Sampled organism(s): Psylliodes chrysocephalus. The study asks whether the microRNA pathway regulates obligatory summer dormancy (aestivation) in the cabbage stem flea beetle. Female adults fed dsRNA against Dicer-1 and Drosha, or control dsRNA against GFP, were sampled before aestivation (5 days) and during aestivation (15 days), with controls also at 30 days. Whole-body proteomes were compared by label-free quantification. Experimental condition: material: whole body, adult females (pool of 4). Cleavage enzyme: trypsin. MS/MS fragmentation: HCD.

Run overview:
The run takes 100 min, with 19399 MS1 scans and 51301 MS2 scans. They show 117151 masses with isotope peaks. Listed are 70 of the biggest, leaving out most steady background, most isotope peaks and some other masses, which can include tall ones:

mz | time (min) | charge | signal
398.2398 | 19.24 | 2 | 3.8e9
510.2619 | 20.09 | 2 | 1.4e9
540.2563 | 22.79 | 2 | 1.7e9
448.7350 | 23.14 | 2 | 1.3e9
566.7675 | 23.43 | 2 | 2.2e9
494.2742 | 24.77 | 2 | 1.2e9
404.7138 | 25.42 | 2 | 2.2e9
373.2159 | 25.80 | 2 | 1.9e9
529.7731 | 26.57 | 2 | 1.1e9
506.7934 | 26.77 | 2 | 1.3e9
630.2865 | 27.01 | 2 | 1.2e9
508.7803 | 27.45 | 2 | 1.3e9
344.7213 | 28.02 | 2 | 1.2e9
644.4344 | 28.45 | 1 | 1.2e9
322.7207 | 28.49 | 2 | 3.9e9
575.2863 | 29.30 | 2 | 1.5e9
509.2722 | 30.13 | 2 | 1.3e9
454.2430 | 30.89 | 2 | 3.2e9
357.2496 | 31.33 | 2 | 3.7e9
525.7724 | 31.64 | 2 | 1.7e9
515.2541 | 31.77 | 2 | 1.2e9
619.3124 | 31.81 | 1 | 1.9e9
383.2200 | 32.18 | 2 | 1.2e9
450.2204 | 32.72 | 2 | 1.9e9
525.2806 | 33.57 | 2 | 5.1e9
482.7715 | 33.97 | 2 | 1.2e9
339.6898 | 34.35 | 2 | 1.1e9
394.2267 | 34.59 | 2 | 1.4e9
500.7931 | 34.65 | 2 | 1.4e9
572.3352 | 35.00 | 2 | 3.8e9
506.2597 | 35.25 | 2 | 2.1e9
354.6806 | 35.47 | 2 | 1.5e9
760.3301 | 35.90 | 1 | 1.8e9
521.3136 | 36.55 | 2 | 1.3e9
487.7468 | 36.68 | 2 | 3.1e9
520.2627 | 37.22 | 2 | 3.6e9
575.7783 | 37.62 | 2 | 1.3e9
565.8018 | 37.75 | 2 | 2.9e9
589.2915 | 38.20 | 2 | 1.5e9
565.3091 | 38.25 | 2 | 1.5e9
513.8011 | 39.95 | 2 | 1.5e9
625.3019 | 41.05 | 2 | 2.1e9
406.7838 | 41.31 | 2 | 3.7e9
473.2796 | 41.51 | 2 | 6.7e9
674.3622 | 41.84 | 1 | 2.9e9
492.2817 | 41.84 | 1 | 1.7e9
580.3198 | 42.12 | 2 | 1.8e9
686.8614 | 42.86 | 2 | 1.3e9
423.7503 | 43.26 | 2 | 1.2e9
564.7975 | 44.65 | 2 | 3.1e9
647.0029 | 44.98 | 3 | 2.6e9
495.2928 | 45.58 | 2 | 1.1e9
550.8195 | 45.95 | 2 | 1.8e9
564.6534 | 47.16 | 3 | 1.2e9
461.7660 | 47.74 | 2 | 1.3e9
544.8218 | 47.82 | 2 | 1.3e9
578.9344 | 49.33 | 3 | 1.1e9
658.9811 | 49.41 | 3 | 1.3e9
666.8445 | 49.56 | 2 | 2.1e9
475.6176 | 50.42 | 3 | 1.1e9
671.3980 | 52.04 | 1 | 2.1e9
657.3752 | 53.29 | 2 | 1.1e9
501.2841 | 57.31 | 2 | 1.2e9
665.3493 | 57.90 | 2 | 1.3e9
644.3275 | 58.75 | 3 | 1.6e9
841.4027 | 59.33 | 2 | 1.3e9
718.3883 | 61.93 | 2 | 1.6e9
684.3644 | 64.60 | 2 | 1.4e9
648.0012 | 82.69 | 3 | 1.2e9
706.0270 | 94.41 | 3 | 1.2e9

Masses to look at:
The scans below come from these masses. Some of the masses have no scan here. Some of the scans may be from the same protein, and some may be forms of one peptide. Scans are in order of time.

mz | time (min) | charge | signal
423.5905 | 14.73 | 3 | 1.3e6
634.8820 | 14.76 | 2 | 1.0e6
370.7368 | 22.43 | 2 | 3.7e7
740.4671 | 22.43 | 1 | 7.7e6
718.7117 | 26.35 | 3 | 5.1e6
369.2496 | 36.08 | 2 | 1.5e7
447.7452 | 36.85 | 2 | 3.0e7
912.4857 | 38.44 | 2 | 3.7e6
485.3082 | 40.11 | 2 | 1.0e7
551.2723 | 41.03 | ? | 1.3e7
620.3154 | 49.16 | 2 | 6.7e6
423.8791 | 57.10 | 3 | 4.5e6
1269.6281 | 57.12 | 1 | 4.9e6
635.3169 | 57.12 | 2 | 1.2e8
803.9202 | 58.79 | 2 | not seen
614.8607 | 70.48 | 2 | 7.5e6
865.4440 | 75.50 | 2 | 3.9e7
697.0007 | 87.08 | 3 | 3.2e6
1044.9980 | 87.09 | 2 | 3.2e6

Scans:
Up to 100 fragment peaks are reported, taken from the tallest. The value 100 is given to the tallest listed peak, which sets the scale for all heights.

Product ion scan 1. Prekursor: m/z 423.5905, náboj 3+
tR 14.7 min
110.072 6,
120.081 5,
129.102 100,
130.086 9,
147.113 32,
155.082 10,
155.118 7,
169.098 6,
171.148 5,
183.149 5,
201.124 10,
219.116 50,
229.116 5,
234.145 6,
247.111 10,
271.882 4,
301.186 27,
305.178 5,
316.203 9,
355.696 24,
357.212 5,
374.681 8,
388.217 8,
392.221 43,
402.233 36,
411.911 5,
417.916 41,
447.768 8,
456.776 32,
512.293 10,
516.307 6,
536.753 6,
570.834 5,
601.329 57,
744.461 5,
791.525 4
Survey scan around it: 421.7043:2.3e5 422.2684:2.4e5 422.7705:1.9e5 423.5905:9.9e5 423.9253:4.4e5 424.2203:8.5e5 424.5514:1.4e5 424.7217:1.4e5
Call: KVEPATLKPASK [0.98]
Interpreted peaks:
- y1-H2O, 129.10
- y1-NH3, 130.09
- y1, 147.11
- y2, 234.15
- y3, 305.18
- b3, 357.21
- y4, 402.23
- prec-NH3³⁺, 417.92
- y9-H2O²⁺, 447.77
- y9²⁺, 456.78
- y10-H2O²⁺, 512.29
- y11²⁺, 570.83
- y7, 744.46

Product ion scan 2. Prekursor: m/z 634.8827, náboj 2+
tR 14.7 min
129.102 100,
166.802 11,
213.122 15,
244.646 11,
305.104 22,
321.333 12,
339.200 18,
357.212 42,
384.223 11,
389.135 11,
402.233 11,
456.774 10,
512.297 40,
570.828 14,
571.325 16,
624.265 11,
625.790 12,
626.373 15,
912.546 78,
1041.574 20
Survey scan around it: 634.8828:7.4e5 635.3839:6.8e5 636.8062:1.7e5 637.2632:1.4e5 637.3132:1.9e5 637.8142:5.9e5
Same neutral mass as scan 1, in a different charge state and at about the same time. The peaks in common include scan 1's b3, y4, y9²⁺ and y11²⁺.
Call: KVEPATLKPASK [0.90]
Interpreted peaks:
- y1-H2O, 129.10
- b3-H2O, 339.20
- b3, 357.21
- y4-H2O, 384.22
- y4, 402.23
- y9²⁺, 456.77
- y10-H2O²⁺, 512.30
- y11²⁺, 570.83
- y11²⁺ iso1, 571.33
- prec-NH3²⁺, 626.37
- y9, 912.55
- y10, 1041.57

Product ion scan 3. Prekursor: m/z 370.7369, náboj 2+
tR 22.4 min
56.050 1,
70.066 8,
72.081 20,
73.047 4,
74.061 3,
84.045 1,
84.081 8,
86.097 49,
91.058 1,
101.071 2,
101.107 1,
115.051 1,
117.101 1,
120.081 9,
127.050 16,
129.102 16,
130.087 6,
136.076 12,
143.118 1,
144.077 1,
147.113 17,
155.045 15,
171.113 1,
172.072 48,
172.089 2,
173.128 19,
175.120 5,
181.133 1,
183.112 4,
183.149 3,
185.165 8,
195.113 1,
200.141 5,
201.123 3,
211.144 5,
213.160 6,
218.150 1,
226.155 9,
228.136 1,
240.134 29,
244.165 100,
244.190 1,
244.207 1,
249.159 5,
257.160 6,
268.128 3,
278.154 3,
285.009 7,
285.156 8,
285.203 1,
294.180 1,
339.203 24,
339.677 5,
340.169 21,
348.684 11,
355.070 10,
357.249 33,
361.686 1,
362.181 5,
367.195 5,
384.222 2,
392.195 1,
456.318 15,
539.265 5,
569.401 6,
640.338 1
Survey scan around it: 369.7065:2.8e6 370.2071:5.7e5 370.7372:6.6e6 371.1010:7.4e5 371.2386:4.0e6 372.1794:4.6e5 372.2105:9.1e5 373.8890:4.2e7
Call: GNIVIPK [0.99]
Interpreted peaks:
- Imm-P, 70.07
- Imm-V, 72.08
- Imm-K-NH3, 84.08
- Imm-L/I, 86.10
- Imm-K, 101.11
- y1-H2O, 129.10
- y1-NH3, 130.09
- a2, 144.08
- y1, 147.11
- b2-NH3, 155.05
- b2, 172.07
- int IP-CO, 183.15
- int IV-CO, 185.17
- int NI-CO, 200.14
- int IP, 211.14
- int IV, 213.16
- y2-H2O, 226.16
- int NI, 228.14
- y2, 244.17
- a3, 257.16
- b3-NH3, 268.13
- b3, 285.16
- y5²⁺, 285.20
- y3, 357.25
- b4-NH3, 367.20
- b4, 384.22
- y4, 456.32
- y5, 569.40

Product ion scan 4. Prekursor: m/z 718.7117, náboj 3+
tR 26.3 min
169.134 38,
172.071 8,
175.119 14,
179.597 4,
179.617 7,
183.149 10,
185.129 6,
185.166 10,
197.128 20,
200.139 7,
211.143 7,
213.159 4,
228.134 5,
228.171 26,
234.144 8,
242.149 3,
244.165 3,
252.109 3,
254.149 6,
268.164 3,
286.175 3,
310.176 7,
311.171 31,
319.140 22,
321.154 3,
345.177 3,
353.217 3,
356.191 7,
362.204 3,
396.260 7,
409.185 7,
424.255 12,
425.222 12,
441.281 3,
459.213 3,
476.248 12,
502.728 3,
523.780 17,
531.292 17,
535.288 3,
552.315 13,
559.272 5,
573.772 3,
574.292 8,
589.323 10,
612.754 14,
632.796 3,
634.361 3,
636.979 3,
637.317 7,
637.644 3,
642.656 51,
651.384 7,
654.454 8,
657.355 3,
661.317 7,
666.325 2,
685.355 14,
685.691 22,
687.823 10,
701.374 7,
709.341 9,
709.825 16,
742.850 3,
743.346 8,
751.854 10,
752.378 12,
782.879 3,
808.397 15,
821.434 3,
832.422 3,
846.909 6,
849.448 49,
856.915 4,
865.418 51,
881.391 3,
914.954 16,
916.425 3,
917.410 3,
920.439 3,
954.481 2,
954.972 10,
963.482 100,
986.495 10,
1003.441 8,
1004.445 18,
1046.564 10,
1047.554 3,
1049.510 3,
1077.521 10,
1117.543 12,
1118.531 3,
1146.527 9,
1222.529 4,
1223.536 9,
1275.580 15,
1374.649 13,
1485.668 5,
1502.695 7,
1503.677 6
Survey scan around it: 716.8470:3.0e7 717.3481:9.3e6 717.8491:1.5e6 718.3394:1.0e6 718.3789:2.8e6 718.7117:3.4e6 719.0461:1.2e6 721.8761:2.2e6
Call: VKPVNLQVEC(cam)HPYLNQSK picked at isotope +1 [0.99]
Interpreted peaks:
- int PV-CO, 169.13
- int PV, 197.13
- int NL-CO, 200.14
- b2-NH3, 211.14
- int NL, 228.13
- b2, 228.17
- y2, 234.14
- int LQ, 242.15
- int PVN, 311.17
- y3-NH3, 345.18
- int NLQ, 356.19
- y3, 362.20
- int PVNL, 424.26
- y7²⁺, 425.22
- y4-NH3, 459.21
- y4, 476.25
- int PVNLQ, 552.32
- y9²⁺, 573.77
- y5, 589.32
- y16³⁺, 642.66
- int PVNLQV, 651.38
- y17³⁺, 685.36
- y17³⁺ iso1, 685.69
- y11²⁺, 687.82
- b12²⁺, 701.37
- y12-H2O²⁺, 742.85
- y12-NH3²⁺, 743.35
- y12²⁺, 751.85
- y13²⁺, 808.40
- y7-NH3, 832.42
- y7, 849.45
- y14-NH3²⁺, 856.92
- y14²⁺, 865.42
- y15²⁺, 914.95
- y16-H2O²⁺, 954.48
- y16-NH3²⁺, 954.97
- y16²⁺, 963.48
- y8, 986.50
- y9, 1146.53
- y10, 1275.58
- y11, 1374.65
- y12-NH3, 1485.67
- y12, 1502.70

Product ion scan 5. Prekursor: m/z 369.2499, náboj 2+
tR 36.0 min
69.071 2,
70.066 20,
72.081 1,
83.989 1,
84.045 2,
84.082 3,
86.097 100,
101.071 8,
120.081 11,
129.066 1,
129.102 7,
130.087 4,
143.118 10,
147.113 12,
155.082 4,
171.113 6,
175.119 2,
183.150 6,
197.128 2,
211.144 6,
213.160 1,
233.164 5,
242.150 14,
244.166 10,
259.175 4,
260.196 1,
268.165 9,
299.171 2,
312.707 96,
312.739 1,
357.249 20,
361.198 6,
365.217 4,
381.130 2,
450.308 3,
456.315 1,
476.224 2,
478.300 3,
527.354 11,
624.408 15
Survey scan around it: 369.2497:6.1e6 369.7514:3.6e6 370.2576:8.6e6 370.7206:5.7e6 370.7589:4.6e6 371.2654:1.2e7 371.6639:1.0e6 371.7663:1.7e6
Call: IPGLPLK [0.99]
Interpreted peaks:
- Imm-P, 70.07
- Imm-K-NH3, 84.08
- Imm-L/I, 86.10
- y1-H2O, 129.10
- y1-NH3, 130.09
- int GL-CO, 143.12
- y1, 147.11
- int PG, 155.08
- int GL, 171.11
- a2, 183.15
- b2, 211.14
- y2, 260.20
- b3, 268.17
- y6²⁺, 312.71
- y3, 357.25
- int PGLP, 365.22
- a5, 450.31
- b5, 478.30
- y5, 527.35
- y6, 624.41

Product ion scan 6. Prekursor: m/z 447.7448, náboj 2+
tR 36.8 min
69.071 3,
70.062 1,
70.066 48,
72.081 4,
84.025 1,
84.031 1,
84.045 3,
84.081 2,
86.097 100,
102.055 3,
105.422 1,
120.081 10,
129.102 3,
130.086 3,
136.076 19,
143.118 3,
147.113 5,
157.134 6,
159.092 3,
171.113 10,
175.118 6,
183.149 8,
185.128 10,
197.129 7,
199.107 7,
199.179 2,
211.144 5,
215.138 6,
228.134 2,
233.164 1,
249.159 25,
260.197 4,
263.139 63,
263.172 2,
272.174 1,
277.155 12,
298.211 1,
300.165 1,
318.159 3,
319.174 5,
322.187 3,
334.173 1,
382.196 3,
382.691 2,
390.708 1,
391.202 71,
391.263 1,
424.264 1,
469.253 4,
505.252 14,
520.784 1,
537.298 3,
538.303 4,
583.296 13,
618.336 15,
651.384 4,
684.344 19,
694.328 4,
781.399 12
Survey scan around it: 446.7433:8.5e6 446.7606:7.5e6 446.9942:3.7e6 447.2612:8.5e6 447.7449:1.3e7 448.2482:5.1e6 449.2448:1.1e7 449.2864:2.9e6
Call: IPTNFFR [0.95]
Interpreted peaks:
- Imm-P, 70.07
- Imm-L/I, 86.10
- Imm-F, 120.08
- int PT-CO, 171.11
- y1, 175.12
- a2, 183.15
- int PT, 199.11
- b2, 211.14
- y2, 322.19
- y6-H2O²⁺, 382.20
- y6-NH3²⁺, 382.69
- y6²⁺, 391.20
- y3, 469.25
- y4, 583.30
- y5, 684.34
- y6, 781.40

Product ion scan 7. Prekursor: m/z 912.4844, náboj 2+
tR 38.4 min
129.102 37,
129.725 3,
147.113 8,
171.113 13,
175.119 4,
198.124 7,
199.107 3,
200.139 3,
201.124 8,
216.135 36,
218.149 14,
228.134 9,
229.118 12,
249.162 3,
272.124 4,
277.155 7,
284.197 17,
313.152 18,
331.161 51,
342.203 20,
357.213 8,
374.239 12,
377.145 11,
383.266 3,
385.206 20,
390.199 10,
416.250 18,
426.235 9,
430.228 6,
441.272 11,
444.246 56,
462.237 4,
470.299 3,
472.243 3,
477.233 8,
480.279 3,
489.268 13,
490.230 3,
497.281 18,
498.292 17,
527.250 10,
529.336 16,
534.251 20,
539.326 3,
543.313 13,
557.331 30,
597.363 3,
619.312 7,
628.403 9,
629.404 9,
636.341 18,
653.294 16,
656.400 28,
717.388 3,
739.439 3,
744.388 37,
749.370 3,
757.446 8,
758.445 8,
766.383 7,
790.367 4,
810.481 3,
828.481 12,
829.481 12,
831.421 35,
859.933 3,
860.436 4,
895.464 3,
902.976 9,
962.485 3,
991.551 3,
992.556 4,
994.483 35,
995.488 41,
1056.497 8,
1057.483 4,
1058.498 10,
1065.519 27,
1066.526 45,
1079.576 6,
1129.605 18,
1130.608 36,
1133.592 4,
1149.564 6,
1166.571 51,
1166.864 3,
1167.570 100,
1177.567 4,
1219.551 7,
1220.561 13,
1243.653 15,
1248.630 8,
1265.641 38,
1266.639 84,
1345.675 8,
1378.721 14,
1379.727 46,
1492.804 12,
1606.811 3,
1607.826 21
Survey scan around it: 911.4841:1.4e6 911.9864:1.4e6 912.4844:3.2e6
Call: SKDIIVTAYSPLGSGDAK picked at isotope +2 [0.99]
Interpreted peaks:
- y1-H2O, 129.10
- y1, 147.11
- int LG, 171.11
- b2-H2O, 198.12
- b2-NH3, 199.11
- y2-H2O, 200.14
- y2-NH3, 201.12
- b2, 216.14
- y2, 218.15
- int DI, 229.12
- b3-H2O, 313.15
- b3, 331.16
- int DII, 342.20
- int KDI, 357.21
- y4, 390.20
- a4, 416.25
- b4-H2O, 426.24
- int DIIV, 441.27
- b4, 444.25
- int KDII, 470.30
- y5, 477.23
- int PLGSGD, 527.25
- a5, 529.34
- y6, 534.25
- b5-H2O, 539.33
- b5, 557.33
- a6, 628.40
- a6 iso1, 629.40
- b12-NH3²⁺, 636.34
- b6, 656.40
- b7-H2O, 739.44
- y8, 744.39
- b7, 757.45
- b7 iso1, 758.45
- b8-H2O, 810.48
- b8, 828.48
- b8 iso1, 829.48
- y9, 831.42
- prec-NH3²⁺, 902.98
- b9, 991.55
- b9 iso1, 992.56
- y10, 994.48
- y10 iso1, 995.49
- y11, 1065.52
- y11 iso1, 1066.53
- y12, 1166.57
- y12 iso1, 1167.57
- y13, 1265.64
- y13 iso1, 1266.64
- y14, 1378.72
- y14 iso1, 1379.73
- y16, 1606.81
- y16 iso1, 1607.83

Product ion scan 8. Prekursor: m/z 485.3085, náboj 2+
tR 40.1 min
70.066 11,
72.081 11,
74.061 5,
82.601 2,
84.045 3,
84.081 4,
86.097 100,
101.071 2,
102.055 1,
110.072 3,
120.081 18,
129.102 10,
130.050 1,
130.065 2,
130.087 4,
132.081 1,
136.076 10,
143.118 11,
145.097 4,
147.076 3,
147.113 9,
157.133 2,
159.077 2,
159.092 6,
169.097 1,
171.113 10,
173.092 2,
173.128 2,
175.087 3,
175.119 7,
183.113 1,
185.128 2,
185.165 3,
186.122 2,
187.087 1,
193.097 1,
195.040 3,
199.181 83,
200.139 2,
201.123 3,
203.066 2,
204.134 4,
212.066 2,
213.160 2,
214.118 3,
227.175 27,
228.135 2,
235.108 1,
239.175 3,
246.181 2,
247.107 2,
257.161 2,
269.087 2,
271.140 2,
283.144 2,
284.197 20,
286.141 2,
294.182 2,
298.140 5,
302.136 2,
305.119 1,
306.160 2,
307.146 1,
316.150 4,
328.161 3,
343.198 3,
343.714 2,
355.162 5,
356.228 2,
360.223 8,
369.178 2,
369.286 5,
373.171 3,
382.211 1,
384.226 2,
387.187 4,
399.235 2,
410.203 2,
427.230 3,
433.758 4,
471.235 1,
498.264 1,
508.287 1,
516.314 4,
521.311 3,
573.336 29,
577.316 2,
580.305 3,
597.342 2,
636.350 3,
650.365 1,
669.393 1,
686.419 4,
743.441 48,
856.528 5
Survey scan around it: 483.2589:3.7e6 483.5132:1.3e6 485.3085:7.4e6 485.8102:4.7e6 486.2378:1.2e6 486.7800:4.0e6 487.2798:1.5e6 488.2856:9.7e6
Call: LLGIGGVNVK [0.99]
Interpreted peaks:
- Imm-V, 72.08
- Imm-K-NH3, 84.08
- Imm-L/I, 86.10
- y1-H2O, 129.10
- y1-NH3, 130.09
- int LG-CO, 143.12
- y1, 147.11
- int LG, 171.11
- int VN-CO, 186.12
- a2, 199.18
- int VN, 214.12
- b2, 227.18
- int GIG, 228.14
- y2, 246.18
- int GVN, 271.14
- b3, 284.20
- int GGVN, 328.16
- y3-NH3, 343.20
- y7²⁺, 343.71
- y3, 360.22
- y5, 516.31
- y6, 573.34
- y7-NH3, 669.39
- y7, 686.42
- y8, 743.44
- y9, 856.53

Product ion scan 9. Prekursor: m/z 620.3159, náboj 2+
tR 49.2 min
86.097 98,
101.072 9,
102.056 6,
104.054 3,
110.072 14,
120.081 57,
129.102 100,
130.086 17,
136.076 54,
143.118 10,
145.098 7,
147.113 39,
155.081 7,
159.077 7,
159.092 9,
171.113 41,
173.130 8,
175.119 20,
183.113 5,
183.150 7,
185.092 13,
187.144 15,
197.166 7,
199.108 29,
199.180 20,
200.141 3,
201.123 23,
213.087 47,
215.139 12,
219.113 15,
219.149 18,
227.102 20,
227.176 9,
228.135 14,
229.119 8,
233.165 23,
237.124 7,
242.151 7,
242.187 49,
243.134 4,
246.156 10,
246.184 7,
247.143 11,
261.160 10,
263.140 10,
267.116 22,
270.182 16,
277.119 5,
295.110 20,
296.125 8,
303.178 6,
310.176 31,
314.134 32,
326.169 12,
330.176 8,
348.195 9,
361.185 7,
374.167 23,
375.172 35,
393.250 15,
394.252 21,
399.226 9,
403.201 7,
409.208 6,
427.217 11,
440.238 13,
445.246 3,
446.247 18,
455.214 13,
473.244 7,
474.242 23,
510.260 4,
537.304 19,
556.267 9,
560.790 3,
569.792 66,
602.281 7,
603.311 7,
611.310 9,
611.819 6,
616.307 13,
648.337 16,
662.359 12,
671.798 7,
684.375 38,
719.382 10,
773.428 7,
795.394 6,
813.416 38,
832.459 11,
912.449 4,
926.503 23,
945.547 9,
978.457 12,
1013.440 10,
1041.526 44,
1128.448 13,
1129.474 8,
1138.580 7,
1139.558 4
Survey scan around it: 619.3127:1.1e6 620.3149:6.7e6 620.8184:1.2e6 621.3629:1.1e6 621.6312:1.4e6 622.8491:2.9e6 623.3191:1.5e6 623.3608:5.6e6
Call: TPDLEFGGIYK [0.99]
Interpreted peaks:
- Imm-L/I, 86.10
- Imm-E, 102.06
- Imm-F, 120.08
- y1-H2O, 129.10
- y1-NH3, 130.09
- Imm-Y, 136.08
- y1, 147.11
- a2, 171.11
- int PD-CO, 185.09
- b2, 199.11
- int DL-CO, 201.12
- int PD, 213.09
- int LE-CO, 215.14
- int GGI, 228.14
- int DL, 229.12
- int LE, 243.13
- int EF, 277.12
- b3-H2O, 296.13
- y2, 310.18
- b3, 314.13
- int PDL, 326.17
- a4, 399.23
- b4-H2O, 409.21
- b4, 427.22
- int PDLE, 455.21
- y5, 537.30
- b5, 556.27
- y10-H2O²⁺, 560.79
- y10²⁺, 569.79
- int PDLEF, 602.28
- prec-H2O²⁺, 611.31
- y6, 684.38
- y7, 813.42
- b9-H2O, 912.45
- y8, 926.50
- y9, 1041.53
- y10, 1138.58

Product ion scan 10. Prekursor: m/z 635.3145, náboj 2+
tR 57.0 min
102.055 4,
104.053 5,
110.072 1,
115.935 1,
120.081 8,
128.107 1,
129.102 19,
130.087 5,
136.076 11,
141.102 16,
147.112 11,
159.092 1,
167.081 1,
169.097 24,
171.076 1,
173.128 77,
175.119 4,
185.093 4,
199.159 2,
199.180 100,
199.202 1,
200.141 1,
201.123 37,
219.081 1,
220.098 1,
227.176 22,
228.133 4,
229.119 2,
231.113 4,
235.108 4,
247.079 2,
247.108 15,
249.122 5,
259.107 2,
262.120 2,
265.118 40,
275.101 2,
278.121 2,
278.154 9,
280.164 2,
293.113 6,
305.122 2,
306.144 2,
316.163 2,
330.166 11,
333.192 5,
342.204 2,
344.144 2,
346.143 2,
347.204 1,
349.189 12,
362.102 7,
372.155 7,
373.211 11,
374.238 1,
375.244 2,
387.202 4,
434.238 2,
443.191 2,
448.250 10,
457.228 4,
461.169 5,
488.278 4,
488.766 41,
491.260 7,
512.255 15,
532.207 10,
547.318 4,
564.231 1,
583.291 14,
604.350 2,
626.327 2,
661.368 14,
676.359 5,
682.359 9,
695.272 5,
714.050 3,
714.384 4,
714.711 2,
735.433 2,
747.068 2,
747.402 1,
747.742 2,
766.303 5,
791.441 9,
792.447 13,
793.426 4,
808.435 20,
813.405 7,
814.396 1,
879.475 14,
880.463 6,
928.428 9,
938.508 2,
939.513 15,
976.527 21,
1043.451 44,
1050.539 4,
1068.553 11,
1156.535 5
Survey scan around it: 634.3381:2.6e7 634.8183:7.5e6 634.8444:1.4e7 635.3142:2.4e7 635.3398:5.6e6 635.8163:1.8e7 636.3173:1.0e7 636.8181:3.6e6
Call: EYPAFGLGTWK picked at isotope +1 [0.90]
Interpreted peaks:
- a1, 102.06
- Imm-F, 120.08
- y1-H2O, 129.10
- y1-NH3, 130.09
- Imm-Y, 136.08
- y1, 147.11
- Imm-W, 159.09
- int GLG, 228.13
- a2, 265.12
- b2-H2O, 275.10
- b2, 293.11
- y2-NH3, 316.16
- y2, 333.19
- b3-H2O, 372.16
- y3, 434.24
- b4-H2O, 443.19
- y9²⁺, 488.77
- y4, 491.26
- y5, 604.35
- y6, 661.37
- y7, 808.44
- y8, 879.48
- y9, 976.53

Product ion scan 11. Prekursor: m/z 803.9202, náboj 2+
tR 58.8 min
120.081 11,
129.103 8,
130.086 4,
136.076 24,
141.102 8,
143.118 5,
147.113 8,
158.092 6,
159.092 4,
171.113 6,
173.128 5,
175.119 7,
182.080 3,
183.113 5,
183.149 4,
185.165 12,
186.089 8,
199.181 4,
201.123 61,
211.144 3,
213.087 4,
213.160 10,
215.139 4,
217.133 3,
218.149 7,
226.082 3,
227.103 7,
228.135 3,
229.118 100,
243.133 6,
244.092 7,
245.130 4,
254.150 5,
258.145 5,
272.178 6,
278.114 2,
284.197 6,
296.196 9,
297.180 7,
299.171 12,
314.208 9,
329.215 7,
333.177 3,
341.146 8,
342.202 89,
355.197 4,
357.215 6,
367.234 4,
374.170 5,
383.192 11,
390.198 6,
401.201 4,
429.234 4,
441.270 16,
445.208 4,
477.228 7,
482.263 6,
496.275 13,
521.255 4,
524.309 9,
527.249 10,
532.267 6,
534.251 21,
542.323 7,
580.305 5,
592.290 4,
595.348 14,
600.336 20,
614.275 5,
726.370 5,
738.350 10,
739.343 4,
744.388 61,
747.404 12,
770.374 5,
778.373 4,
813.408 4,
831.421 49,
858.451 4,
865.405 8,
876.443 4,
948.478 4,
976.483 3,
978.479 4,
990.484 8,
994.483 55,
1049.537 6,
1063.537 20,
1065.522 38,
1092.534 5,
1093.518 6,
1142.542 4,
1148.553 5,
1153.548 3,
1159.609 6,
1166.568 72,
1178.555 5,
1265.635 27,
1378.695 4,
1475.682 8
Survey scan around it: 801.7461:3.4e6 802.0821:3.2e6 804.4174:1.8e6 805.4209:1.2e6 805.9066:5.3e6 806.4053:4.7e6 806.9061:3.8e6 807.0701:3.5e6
Call: DIIVTAYSPLGSGDAK [0.99]
Interpreted peaks:
- y1-H2O, 129.10
- y1-NH3, 130.09
- Imm-Y, 136.08
- int LG-CO, 143.12
- y1, 147.11
- int LG, 171.11
- int PL-CO, 183.15
- int IV-CO, 185.17
- a2, 201.12
- int PL, 211.14
- int IV, 213.16
- y2, 218.15
- b2, 229.12
- int GDA, 244.09
- int LGS, 258.15
- a3, 314.21
- y3, 333.18
- b3, 342.20
- int SPLG, 355.20
- y4, 390.20
- b4, 441.27
- y5, 477.23
- b5-H2O, 524.31
- int PLGSGD, 527.25
- y6, 534.25
- b5, 542.32
- b6-H2O, 595.35
- y8-H2O, 726.37
- y8, 744.39
- y9-H2O, 813.41
- y9, 831.42
- y10, 994.48
- y11, 1065.52
- y12-H2O, 1148.55
- y12, 1166.57
- y13, 1265.64

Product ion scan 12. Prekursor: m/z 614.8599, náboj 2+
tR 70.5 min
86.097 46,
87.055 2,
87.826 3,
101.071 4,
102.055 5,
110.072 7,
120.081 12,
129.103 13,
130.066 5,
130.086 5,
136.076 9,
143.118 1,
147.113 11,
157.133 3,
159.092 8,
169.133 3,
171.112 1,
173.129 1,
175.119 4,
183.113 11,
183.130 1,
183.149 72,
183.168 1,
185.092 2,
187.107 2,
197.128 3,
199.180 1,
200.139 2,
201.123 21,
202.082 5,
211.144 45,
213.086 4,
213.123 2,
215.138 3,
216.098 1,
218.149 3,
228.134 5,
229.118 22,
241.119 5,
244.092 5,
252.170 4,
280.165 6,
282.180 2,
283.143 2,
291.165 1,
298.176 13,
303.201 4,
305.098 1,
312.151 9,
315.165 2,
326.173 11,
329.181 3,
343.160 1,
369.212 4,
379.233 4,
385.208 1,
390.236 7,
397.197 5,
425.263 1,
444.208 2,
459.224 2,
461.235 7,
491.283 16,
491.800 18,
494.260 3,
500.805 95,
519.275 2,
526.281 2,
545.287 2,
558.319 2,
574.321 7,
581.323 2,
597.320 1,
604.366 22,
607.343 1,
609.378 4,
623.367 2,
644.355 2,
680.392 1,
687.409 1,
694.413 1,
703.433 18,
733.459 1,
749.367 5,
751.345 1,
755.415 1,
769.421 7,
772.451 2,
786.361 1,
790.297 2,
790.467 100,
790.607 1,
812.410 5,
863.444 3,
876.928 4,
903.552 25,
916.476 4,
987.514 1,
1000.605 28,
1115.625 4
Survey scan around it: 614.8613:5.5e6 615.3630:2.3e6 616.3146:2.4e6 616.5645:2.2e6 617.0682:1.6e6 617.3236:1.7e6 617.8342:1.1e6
Call: LDPLSVLTSGVK [0.99]
Interpreted peaks:
- Imm-L/I, 86.10
- y1-H2O, 129.10
- y1-NH3, 130.09
- y1, 147.11
- int PL-CO, 183.15
- int DP-CO, 185.09
- int SV, 187.11
- int LT-H2O, 197.13
- a2, 201.12
- int PL, 211.14
- int DP, 213.09
- int LT, 215.14
- b2, 229.12
- a3, 298.18
- y3, 303.20
- b3, 326.17
- y4, 390.24
- y5, 491.28
- y10-H2O²⁺, 491.80
- y10²⁺, 500.81
- y11²⁺, 558.32
- y6, 604.37
- b6-H2O, 607.34
- y7, 703.43
- y8-H2O, 772.45
- y8, 790.47
- y9, 903.55
- y10, 1000.61
- y11, 1115.63

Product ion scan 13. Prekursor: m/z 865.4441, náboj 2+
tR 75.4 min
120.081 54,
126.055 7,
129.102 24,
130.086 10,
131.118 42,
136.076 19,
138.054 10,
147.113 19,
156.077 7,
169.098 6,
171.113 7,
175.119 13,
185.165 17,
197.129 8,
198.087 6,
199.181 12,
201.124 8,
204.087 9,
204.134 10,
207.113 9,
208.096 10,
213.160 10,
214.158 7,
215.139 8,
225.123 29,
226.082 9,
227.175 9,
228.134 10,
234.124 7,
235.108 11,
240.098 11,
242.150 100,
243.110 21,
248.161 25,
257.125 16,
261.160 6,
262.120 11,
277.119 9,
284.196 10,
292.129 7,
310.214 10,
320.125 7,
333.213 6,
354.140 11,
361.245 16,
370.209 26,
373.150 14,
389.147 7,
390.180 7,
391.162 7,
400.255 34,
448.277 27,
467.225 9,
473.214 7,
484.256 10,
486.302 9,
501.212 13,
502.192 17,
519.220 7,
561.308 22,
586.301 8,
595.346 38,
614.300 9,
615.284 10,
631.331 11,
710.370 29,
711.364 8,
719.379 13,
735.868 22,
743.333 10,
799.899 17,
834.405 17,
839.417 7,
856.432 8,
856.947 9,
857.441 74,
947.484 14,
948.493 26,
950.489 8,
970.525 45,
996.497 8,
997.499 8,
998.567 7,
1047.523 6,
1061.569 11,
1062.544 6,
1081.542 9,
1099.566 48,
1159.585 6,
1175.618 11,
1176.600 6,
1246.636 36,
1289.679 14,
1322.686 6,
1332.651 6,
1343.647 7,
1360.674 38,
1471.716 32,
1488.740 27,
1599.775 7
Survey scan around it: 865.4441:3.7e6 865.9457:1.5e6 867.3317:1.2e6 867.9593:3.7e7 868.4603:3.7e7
Call: LQQNFEIFDFSLTK [0.99]
Interpreted peaks:
- Imm-F, 120.08
- y1-H2O, 129.10
- y1-NH3, 130.09
- y1, 147.11
- int LT-H2O, 197.13
- int SL, 201.12
- int FS-CO, 207.11
- a2, 214.16
- int LT, 215.14
- b2-NH3, 225.12
- int NF-CO, 234.12
- int FS, 235.11
- b2, 242.15
- int QN, 243.11
- y2, 248.16
- int QQ, 257.13
- int IF, 261.16
- int NF, 262.12
- int FE, 277.12
- y3, 361.25
- b3, 370.21
- int NFE-H2O, 373.15
- int QNF, 390.18
- int NFE, 391.16
- y4, 448.28
- b4-NH3, 467.23
- b4, 484.26
- int QNFE, 519.22
- y5, 595.35
- y6, 710.37
- y12-H2O²⁺, 735.87
- b6-NH3, 743.33
- y13-H2O²⁺, 799.90
- prec-H2O²⁺, 856.43
- y7, 857.44
- y8, 970.53
- y9, 1099.57
- y10, 1246.64
- y11-NH3, 1343.65
- y11, 1360.67
- y12-NH3, 1471.72
- y12, 1488.74
- y13-NH3, 1599.78

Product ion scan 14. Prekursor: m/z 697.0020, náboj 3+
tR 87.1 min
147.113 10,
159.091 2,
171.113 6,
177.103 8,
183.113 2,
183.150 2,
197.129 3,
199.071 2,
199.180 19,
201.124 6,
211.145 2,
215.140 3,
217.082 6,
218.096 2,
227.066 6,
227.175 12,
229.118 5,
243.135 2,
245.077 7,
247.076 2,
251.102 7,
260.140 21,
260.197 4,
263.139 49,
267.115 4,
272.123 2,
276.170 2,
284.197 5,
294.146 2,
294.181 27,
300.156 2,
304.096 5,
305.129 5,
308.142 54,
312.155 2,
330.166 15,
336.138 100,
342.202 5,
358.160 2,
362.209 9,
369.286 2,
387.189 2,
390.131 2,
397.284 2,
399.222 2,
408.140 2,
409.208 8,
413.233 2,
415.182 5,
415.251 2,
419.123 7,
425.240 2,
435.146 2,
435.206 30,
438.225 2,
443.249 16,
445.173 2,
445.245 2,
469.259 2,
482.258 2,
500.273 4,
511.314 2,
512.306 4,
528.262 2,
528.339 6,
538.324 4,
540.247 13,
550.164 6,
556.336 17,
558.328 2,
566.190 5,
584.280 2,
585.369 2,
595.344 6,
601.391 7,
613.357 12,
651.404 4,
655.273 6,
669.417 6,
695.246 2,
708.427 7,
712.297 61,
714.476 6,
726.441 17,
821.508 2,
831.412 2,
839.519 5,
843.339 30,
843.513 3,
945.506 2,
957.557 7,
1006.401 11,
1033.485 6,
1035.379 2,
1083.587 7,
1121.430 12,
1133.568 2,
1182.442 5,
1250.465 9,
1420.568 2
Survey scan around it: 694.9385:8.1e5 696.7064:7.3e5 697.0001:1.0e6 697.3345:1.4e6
Call: ILTDLLGIEDYMGDMDFK [0.99]
Interpreted peaks:
- y1, 147.11
- a2, 199.18
- b2, 227.18
- y2-H2O, 276.17
- int LLG, 284.20
- y2, 294.18
- int GIE, 300.16
- int MGD, 304.10
- int LTD-H2O, 312.16
- int LTD, 330.17
- int DLL, 342.20
- int IED, 358.16
- int EDY-H2O, 390.13
- int DLLG, 399.22
- int EDY, 408.14
- y3, 409.21
- int GIED, 415.18
- int GDMD, 419.12
- b4-H2O, 425.24
- b4, 443.25
- a5, 528.34
- b5-H2O, 538.32
- y4, 540.25
- b5, 556.34
- b6-H2O, 651.40
- y5, 655.27
- b6, 669.42
- b7-H2O, 708.43
- y6, 712.30
- b7, 726.44
- b8-H2O, 821.51
- b8, 839.52
- y7, 843.34
- y8, 1006.40
- b10, 1083.59
- y9, 1121.43
- y10, 1250.47
- y12, 1420.57

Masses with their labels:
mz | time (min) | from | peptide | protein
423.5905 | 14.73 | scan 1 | KVEPATLKPASK | Thioredoxin domain-containing protein (A0A9P0DB43)
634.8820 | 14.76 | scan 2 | KVEPATLKPASK | Thioredoxin domain-containing protein (A0A9P0DB43)
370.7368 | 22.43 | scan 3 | GNIVIPK | NADP-dependent oxidoreductase domain-containing protein (A0A9P0GD85)
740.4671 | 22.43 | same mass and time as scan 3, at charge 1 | GNIVIPK | NADP-dependent oxidoreductase domain-containing protein (A0A9P0GD85)
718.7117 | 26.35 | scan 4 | VKPVNLQVEC(cam)HPYLNQSK picked at isotope +1 | NADP-dependent oxidoreductase domain-containing protein (A0A9P0GD85)
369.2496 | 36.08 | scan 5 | IPGLPLK | polyribonucleotide nucleotidyltransferase (A0A9P0D3R5)
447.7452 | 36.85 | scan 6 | IPTNFFR | polyribonucleotide nucleotidyltransferase (A0A9P0D3R5)
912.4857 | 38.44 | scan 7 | SKDIIVTAYSPLGSGDAK picked at isotope +2 | NADP-dependent oxidoreductase domain-containing protein (A0A9P0GD85)
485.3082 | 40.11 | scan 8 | LLGIGGVNVK | polyribonucleotide nucleotidyltransferase (A0A9P0D3R5)
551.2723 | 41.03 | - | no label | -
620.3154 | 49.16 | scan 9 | TPDLEFGGIYK | polyribonucleotide nucleotidyltransferase (A0A9P0D3R5)
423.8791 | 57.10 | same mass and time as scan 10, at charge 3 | EYPAFGLGTWK picked at isotope +1 | NADP-dependent oxidoreductase domain-containing protein (A0A9P0GD85)
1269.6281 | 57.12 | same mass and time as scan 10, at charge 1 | EYPAFGLGTWK picked at isotope +1 | NADP-dependent oxidoreductase domain-containing protein (A0A9P0GD85)
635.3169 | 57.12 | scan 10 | EYPAFGLGTWK picked at isotope +1 | NADP-dependent oxidoreductase domain-containing protein (A0A9P0GD85)
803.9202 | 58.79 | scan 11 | DIIVTAYSPLGSGDAK | NADP-dependent oxidoreductase domain-containing protein (A0A9P0GD85)
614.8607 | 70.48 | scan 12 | LDPLSVLTSGVK | polyribonucleotide nucleotidyltransferase (A0A9P0D3R5)
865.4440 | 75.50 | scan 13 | LQQNFEIFDFSLTK | NADP-dependent oxidoreductase domain-containing protein (A0A9P0GD85)
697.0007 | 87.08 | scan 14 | ILTDLLGIEDYMGDMDFK | polyribonucleotide nucleotidyltransferase (A0A9P0D3R5)
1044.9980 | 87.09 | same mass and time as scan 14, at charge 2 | ILTDLLGIEDYMGDMDFK | polyribonucleotide nucleotidyltransferase (A0A9P0D3R5)

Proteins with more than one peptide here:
- Scans 3, 4, 7, 10, 11 and 13: 6 peptides of NADP-dependent oxidoreductase domain-containing protein (PSYICH_LOCUS5853, A0A9P0GD85). These scans cover residues 14-24, 178-195, 202-219, 249-255 and 262-275 of its 309 residues.
- Scans 5, 6, 8, 9, 12 and 14: 6 peptides of polyribonucleotide nucleotidyltransferase (PSYICH_LOCUS13330, A0A9P0D3R5). These scans cover residues 105-111, 401-412, 522-539, 556-562, 613-622 and 666-676 of its 750 residues.